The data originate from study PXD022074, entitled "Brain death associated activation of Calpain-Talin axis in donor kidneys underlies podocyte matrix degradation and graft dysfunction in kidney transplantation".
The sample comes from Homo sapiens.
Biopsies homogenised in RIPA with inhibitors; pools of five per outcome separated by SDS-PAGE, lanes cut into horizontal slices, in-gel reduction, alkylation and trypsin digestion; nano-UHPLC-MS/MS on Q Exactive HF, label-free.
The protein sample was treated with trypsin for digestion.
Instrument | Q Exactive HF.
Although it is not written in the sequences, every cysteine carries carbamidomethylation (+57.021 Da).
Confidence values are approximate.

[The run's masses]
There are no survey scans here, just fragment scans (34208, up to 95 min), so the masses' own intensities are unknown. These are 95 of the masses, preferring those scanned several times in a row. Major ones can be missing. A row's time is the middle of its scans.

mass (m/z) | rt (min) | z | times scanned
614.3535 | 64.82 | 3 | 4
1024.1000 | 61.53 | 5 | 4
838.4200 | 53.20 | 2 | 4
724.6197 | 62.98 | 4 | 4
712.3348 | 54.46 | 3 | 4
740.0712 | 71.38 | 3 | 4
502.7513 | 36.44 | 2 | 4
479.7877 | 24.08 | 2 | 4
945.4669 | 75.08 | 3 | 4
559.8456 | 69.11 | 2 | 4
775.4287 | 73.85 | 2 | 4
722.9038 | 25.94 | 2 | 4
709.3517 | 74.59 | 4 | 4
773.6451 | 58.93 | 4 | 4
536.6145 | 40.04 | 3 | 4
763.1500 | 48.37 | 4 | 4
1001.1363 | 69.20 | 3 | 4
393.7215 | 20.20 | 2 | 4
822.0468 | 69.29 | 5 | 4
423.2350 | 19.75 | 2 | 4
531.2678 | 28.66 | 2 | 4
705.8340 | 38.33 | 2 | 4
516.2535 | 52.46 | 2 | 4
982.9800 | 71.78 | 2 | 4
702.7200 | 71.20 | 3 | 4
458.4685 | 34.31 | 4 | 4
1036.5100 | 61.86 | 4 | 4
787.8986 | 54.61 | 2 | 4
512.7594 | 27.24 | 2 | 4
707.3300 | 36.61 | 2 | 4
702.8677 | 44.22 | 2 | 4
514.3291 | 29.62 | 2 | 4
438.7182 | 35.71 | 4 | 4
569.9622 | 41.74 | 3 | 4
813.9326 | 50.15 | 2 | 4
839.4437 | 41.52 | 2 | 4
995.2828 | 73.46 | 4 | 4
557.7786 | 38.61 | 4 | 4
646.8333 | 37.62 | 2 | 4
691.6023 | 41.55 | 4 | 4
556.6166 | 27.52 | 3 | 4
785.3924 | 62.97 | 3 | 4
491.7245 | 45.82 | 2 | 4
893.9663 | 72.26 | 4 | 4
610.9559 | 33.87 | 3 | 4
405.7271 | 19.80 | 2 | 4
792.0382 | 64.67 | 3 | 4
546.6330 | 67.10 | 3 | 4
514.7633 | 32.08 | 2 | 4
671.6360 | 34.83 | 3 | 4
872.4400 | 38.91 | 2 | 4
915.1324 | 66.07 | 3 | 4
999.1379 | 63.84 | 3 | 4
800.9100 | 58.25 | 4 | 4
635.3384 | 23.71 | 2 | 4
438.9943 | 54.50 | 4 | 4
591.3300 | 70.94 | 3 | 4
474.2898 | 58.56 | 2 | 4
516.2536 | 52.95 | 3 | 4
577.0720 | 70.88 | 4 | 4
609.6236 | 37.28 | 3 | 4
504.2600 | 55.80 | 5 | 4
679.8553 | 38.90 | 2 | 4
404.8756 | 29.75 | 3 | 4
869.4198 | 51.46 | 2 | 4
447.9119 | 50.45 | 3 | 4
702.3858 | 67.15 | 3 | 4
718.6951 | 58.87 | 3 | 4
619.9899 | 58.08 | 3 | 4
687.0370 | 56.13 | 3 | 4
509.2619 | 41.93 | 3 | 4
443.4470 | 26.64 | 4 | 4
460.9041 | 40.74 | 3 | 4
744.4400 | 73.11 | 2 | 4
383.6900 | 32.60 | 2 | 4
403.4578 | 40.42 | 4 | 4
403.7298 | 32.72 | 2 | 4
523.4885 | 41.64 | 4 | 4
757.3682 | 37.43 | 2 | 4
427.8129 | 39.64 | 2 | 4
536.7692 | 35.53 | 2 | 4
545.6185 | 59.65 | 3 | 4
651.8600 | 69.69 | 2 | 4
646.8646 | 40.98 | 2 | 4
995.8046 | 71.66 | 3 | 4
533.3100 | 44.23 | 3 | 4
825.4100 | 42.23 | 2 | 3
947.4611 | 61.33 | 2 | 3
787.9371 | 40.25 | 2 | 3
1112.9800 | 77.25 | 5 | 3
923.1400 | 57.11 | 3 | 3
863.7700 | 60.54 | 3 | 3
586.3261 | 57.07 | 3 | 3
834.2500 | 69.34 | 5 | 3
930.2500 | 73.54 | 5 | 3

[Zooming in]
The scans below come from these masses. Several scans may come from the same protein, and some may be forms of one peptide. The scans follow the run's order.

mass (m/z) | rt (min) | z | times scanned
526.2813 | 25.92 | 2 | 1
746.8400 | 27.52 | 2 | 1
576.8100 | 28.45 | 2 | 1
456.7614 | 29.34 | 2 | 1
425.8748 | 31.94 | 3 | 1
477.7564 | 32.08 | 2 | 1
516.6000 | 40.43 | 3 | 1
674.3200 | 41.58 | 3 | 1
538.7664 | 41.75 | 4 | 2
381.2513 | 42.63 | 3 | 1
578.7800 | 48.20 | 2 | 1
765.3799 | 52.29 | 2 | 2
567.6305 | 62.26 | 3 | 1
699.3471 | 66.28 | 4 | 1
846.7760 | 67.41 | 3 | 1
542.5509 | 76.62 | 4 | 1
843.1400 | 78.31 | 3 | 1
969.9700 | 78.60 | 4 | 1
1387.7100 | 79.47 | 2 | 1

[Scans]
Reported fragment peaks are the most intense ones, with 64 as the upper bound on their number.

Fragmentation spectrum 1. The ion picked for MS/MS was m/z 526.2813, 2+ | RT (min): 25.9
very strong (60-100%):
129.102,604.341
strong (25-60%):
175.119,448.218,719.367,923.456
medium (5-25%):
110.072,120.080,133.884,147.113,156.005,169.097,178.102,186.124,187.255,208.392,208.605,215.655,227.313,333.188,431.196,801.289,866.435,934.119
ID: KGFN[Deamidated]SVATAR
How sure: secure
Explained peaks:
120.080  immonium F
169.097  b2-NH3
175.119  y1
186.124  b2
333.188  b3
431.196  b4-NH3
448.218  b4
604.341  y6
719.367  y7
866.435  y8
923.456  y9

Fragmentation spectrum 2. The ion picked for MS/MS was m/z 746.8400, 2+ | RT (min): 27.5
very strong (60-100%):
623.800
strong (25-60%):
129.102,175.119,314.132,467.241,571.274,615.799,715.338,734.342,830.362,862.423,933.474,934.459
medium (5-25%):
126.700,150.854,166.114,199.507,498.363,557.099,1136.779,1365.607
ID: MDPTDAKYHMQR
How sure: secure
Explained peaks:
175.119  y1
314.132  int DPT
467.241  y7^2
571.274  y4
623.800  y10^2
734.342  y5
862.423  y6
933.474  y7

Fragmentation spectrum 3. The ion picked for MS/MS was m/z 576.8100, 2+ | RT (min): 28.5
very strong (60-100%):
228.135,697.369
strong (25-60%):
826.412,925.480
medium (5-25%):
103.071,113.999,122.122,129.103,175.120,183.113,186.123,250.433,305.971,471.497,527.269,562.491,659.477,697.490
ID: LNVEAVNTHR
How sure: secure
Explained peaks:
175.120  y1
228.135  b2
527.269  y4
697.369  y6
826.412  y7
925.480  y8

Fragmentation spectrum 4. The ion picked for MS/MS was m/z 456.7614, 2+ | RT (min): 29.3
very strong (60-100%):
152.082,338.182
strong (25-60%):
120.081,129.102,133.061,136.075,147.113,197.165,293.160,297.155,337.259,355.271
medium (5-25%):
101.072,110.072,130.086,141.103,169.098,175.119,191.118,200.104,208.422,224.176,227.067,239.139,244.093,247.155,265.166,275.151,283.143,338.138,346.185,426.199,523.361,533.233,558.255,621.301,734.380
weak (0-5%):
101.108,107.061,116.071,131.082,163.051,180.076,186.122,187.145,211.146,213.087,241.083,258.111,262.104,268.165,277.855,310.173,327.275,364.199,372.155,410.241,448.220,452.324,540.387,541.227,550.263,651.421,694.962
ID: KLLPAQEN
How sure: secure
Explained peaks:
101.072  immonium Q
101.108  a1
133.061  y1
224.176  b2-H2O
244.093  y2-H2O
262.104  y2
297.155  int PAQ
327.275  a3
337.259  b3-H2O
355.271  b3
372.155  y3-H2O
410.241  int LPAQ
426.199  int PAQE
452.324  b4
523.361  b5
541.227  y5-NH3
558.255  y5
651.421  b6

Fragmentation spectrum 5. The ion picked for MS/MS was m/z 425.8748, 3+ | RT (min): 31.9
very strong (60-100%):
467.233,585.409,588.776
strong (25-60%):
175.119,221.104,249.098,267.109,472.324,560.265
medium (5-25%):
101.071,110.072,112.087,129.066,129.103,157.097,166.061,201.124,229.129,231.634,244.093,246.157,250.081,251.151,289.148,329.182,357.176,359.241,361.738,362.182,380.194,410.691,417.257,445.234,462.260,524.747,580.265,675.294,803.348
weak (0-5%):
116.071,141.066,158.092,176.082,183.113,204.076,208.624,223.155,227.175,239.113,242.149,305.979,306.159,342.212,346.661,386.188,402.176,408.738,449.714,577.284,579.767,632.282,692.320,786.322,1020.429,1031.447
ID: VGADLQDDMRR
How sure: secure
Explained peaks:
101.071  immonium Q
112.087  immonium R-NH3
129.066  int GA
129.103  a2
157.097  b2
158.092  y1-NH3
175.119  y1
231.634  y3^2
242.149  int LQ
244.093  int QD
289.148  y4^2
346.661  y5^2
357.176  int DLQ
402.176  y6-NH3^2
410.691  y6^2
445.234  y3-NH3
462.260  y3
467.233  y7^2
524.747  y8^2
560.265  y9^2
577.284  y4
579.767  y10-H2O^2
580.265  y10-NH3^2
588.776  y10^2
675.294  y5-NH3
692.320  y5
803.348  y6-NH3
Another precursor seems to contribute: EHLLLAR [z=2] - y2 246.157, b2 267.109, y3 359.241, b3 380.194, y4 472.324, y5 585.409

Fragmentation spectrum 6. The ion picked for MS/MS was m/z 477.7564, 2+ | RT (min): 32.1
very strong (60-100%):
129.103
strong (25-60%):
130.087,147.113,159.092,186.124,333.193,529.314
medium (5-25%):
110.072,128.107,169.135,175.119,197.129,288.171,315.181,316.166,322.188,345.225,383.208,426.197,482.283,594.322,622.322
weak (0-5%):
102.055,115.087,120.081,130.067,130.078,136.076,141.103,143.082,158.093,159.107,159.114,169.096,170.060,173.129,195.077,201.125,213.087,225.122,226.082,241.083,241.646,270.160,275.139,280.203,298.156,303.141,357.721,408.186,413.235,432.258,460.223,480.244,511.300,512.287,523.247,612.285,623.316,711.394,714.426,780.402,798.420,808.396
ID: [Gln->pyro-Glu]-QEGKPVWK
How sure: secure
Explained peaks:
102.055  immonium E
129.103  y1-H2O
130.087  y1-NH3
147.113  y1
159.092  immonium W
169.135  int PV-CO
186.124  int GK
197.129  int PV
213.087  a2
241.083  b2
315.181  y2-H2O
316.166  y2-NH3
333.193  y2
357.721  y6^2
383.208  int PVW
408.186  b4-H2O
413.235  y7-H2O^2
426.197  b4
432.258  y3
511.300  y4-H2O
512.287  y4-NH3
523.247  b5
529.314  y4
594.322  a6
622.322  b6
714.426  y6
780.402  a7
808.396  b7

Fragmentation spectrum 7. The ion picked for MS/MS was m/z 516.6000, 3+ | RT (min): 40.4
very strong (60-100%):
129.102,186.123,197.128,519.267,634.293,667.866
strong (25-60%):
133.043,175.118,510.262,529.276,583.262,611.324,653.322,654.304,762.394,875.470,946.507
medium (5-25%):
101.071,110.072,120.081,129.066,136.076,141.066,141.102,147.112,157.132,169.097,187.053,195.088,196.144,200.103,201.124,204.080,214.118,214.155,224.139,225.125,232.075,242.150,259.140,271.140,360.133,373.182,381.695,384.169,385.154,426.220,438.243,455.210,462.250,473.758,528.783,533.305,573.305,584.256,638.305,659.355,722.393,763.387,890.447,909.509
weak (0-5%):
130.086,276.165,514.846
ID: QLCAQALKDGWTR selected as M+1
How sure: secure
Explained peaks:
101.071  a1
133.043  immonium C(cam)
175.118  y1
200.103  int AQ
204.080  int CA-CO
214.155  a2
224.139  b2-H2O
225.125  b2-NH3
232.075  int CA
242.150  b2
259.140  y2-NH3
271.140  int AQA
276.165  y2
360.133  int CAQ
373.182  y6-NH3^2
381.695  y6^2
384.169  b3-H2O
385.154  b3-NH3
438.243  y7^2
455.210  b4-H2O
462.250  y3
473.758  y8^2
510.262  p-H2O^3
519.267  y4
528.783  y9-H2O^2
529.276  y9-NH3^2
573.305  y10^2
583.262  b5-H2O
634.293  y5
653.322  y11^2
654.304  b6-H2O
762.394  y6
875.470  y7
946.507  y8

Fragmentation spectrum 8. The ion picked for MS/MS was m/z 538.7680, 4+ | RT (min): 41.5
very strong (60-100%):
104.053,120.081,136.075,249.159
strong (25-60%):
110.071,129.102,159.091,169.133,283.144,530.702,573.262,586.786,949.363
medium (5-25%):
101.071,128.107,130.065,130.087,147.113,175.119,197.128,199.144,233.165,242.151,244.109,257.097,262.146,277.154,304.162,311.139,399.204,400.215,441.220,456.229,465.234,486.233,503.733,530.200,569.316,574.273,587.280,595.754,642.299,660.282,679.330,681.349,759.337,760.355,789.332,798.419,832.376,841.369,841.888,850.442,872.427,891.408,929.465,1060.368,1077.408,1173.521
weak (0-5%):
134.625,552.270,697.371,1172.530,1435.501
ID: FYKENLGQGWMTQKHER
How sure: secure
Explained peaks:
101.071  immonium Q
104.053  immonium M
110.071  immonium H
120.081  immonium F
136.075  immonium Y
159.091  immonium W
175.119  y1
244.109  int GW
283.144  a2
304.162  y2
311.139  b2
441.220  y3
456.229  y7-H2O^2
465.234  y7^2
569.316  y4
586.786  y9^2
642.299  y10-NH3^2
679.330  y11^2
697.371  y5
798.419  y6
929.465  y7

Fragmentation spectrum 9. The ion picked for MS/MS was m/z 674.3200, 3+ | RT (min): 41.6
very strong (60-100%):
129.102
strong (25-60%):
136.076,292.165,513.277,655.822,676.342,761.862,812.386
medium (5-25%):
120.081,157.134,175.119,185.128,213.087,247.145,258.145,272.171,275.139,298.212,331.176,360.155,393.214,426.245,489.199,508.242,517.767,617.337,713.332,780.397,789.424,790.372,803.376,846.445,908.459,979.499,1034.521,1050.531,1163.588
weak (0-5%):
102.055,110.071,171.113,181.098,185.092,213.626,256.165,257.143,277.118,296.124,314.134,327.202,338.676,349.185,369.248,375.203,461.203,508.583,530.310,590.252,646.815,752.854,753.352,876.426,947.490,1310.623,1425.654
ID: GM[Oxidation]PMTEEQRRQFSPGPR selected as M+1
How sure: outside chance
Competing matches: VNLTSMSGFLLM[Oxidation]GFSDER selected as M+1 (outside chance)
Explained peaks, taking the likeliest candidate:
102.055  immonium E
120.081  immonium F
175.119  y1
213.626  y4^2
257.143  y5^2
272.171  y2
426.245  y4
513.277  y5

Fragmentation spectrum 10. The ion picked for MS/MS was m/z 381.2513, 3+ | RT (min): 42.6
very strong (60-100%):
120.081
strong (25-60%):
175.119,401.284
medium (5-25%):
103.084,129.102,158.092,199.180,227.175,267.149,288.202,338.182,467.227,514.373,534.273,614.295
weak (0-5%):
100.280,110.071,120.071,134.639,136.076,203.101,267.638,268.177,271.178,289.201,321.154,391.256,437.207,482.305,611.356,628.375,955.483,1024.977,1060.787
ID: KRLTELLLR
How sure: probable
Explained peaks:
158.092  y1-NH3
175.119  y1
268.177  b2-NH3
271.178  y2-NH3
288.202  y2
401.284  y3
482.305  b4-NH3
514.373  y4
611.356  b5-NH3
628.375  b5

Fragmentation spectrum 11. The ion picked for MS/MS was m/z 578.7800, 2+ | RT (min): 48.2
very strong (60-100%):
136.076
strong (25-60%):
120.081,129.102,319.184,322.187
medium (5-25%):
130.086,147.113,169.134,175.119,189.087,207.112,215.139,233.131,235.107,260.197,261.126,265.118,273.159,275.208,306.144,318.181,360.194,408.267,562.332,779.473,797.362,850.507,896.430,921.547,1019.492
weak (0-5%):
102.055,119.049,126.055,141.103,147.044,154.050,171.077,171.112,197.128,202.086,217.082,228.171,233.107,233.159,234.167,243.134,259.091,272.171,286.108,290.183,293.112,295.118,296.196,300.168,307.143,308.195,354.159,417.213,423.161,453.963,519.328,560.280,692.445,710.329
ID: M[Oxidation]LVSCIDFR
How sure: secure
Explained peaks:
120.081  immonium F
175.119  y1
197.128  b2-CH4SO
233.131  a2
261.126  b2
296.196  b3-CH4SO
322.187  y2
360.194  b3
710.329  y5
797.362  y6
896.430  y7

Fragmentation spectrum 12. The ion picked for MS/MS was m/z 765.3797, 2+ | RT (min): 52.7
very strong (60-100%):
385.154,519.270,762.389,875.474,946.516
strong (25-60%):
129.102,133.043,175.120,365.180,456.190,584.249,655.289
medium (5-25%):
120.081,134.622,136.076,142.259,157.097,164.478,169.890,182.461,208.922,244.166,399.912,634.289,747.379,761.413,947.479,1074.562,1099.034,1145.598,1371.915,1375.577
ID: [Gln->pyro-Glu]-QLCAQALKDGWTR
How sure: secure
Explained peaks:
133.043  immonium C(cam)
175.120  y1
385.154  b3
456.190  b4
519.270  y4
584.249  b5
634.289  y5
655.289  b6
762.389  y6
875.474  y7
946.516  y8
1074.562  y9
1145.598  y10

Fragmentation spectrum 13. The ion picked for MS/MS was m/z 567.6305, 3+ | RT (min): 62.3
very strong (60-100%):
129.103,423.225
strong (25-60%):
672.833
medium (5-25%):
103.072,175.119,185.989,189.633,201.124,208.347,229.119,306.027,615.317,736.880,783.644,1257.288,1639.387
ID: DLKDIVGDFRGFYR
How sure: probable
Explained peaks:
175.119  y1
201.124  a2
229.119  b2
423.225  y6^2
615.317  y10^2
672.833  y11^2
736.880  y12^2

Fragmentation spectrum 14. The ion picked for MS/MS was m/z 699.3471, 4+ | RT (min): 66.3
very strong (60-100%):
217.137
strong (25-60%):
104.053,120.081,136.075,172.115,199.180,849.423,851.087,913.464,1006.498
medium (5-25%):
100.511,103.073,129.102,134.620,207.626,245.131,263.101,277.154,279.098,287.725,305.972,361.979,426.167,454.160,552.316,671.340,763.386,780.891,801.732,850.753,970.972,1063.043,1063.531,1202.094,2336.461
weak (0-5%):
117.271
ID: MLFDYLADKHGFRQEYLDTLYR
How sure: probable
Explained peaks:
104.053  immonium M
120.081  immonium F
136.075  immonium Y
217.137  a2
245.131  b2
263.101  int FD
277.154  int YL
279.098  int DY
426.167  int FDY
552.316  y4
671.340  y16^3
763.386  y18^3
780.891  y12^2
801.732  y19^3
849.423  y13^2
850.753  y20^3
851.087  y20^3 isotope
913.464  y14^2
970.972  y15^2
1006.498  y16^2
1063.043  y17^2
1202.094  y19^2

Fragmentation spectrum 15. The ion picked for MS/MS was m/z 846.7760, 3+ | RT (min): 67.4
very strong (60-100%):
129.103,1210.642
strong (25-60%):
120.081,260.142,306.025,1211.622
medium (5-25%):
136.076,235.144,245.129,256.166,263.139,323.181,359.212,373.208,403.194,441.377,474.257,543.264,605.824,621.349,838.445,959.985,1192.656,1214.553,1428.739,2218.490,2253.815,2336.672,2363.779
ID: MKVYVPTGFSAFPFELLHTPEK
How sure: probable
Explained peaks:
120.081  immonium F
129.103  y1-H2O
136.076  immonium Y
235.144  int VY-CO
245.129  int FP
260.142  b2
263.139  int VY
359.212  b3
373.208  y3
403.194  int PTGF
474.257  y4
605.824  y10^2
621.349  b5
1192.656  y10-H2O
1210.642  y10
1428.739  y12

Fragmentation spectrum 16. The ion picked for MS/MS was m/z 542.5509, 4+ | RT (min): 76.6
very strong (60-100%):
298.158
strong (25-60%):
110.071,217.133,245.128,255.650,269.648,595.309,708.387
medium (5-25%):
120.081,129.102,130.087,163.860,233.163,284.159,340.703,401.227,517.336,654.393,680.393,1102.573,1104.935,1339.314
ID: RFPHGIPFLADYVHSLGLK
How sure: probable
Explained peaks:
110.071  immonium H
120.081  immonium F
129.102  y1-H2O
130.087  y1-NH3
217.133  int FP-CO
245.128  int FP
269.648  b4^2
298.158  b5^2
401.227  b3
517.336  y5
595.309  b5
654.393  y6
708.387  b6
1102.573  y10

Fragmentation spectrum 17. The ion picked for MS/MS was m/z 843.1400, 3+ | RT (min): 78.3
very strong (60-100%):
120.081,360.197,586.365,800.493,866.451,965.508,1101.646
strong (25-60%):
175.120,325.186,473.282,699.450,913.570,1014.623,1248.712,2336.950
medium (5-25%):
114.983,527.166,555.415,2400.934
ID: GLHLNM[Oxidation]ALVLSNFSTLTLLLGQR
How sure: secure
Explained peaks:
120.081  immonium F
175.120  y1
360.197  y3
473.282  y4
586.365  y5
699.450  y6
800.493  y7
866.451  b8
913.570  y8
965.508  b9
1014.623  y9
1101.646  y10
1248.712  y11

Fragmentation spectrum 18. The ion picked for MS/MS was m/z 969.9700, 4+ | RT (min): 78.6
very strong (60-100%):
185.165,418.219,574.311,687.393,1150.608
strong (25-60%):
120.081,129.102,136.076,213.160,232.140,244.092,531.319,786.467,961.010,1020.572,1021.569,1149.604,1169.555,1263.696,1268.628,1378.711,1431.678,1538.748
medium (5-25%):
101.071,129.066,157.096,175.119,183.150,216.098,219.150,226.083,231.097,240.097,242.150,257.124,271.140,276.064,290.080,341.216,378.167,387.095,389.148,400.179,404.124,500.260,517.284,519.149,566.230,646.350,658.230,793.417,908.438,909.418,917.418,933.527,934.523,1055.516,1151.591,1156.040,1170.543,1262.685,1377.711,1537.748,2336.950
ID: VIQQESYTYKDPITEFVECLYVNFDFDGAQKK selected as M+2
How sure: probable
Explained peaks:
101.071  immonium Q
120.081  immonium F
129.102  y1-H2O
136.076  immonium Y
185.165  a2
213.160  b2
244.092  int DGA
257.124  int GAQ
341.216  b3
378.167  int TEF
389.148  int VEC
531.319  y5
566.230  int ECLY
646.350  y6
793.417  y7
908.438  y8
917.418  y15^2
1055.516  y9
1169.555  y10
1268.628  y11
1431.678  y12

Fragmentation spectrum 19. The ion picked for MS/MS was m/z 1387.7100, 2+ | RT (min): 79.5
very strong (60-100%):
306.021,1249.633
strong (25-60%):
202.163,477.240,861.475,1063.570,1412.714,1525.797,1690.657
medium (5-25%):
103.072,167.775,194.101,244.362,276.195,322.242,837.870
ID: FSLDDLLTNVMLYWTTGTIISSQR
How sure: uncertain
Explained peaks:
477.240  y4
861.475  y8
1063.570  y10
1412.714  y12
1525.797  y13

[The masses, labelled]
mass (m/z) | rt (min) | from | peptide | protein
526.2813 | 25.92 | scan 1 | KGFN[Deamidated]SVATAR | EPHX1
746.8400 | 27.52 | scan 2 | MDPTDAKYHMQR | CDC37
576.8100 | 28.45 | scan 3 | LNVEAVNTHR | PFKFB2 (or a close relative)
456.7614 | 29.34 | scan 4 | KLLPAQEN | ENOSF1
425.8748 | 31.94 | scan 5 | VGADLQDDMRR | ENOSF1
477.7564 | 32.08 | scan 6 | [Gln->pyro-Glu]-QEGKPVWK | ENOSF1
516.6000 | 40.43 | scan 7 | QLCAQALKDGWTR selected as M+1 | ENOSF1
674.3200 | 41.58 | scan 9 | GM[Oxidation]PMTEEQRRQFSPGPR selected as M+1 (only a guess) | -
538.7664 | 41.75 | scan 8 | FYKENLGQGWMTQKHER | EPHX1
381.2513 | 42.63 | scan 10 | KRLTELLLR | -
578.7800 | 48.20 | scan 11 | M[Oxidation]LVSCIDFR | ENOSF1
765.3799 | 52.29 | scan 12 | [Gln->pyro-Glu]-QLCAQALKDGWTR | ENOSF1
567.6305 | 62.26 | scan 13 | DLKDIVGDFRGFYR | ENOSF1
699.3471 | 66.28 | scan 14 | MLFDYLADKHGFRQEYLDTLYR | EIF3E
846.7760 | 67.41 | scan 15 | MKVYVPTGFSAFPFELLHTPEK | EPHX1
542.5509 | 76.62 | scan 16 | RFPHGIPFLADYVHSLGLK | NAGA
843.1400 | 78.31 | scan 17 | GLHLNM[Oxidation]ALVLSNFSTLTLLLGQR | EPHX1
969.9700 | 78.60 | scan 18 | VIQQESYTYKDPITEFVECLYVNFDFDGAQKK selected as M+2 | EIF3E
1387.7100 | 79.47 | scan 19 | FSLDDLLTNVMLYWTTGTIISSQR (uncertain) | EPHX1, if the peptide is right

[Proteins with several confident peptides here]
- Scans 1, 8, 15 and 17: 4 peptides of Epoxide hydrolase 1 (EPHX1, P07099). These scans cover residues 197-206, 245-267 and 373-411 of its 455 residues. Scan 19 may belong here too.
- Scans 4, 5, 6, 7, 11, 12 and 13: 6 peptides of Mitochondrial enolase superfamily member 1 (ENOSF1, Q7L5Y1). These scans cover residues 80-93, 129-136, 145-153, 206-218, 223-233 and 436-443 of its 443 residues.
- Scans 14 and 18: 2 peptides of Eukaryotic translation initiation factor 3 subunit E (EIF3E, P60228). These scans cover residues 112-133 and 280-311 of its 445 residues.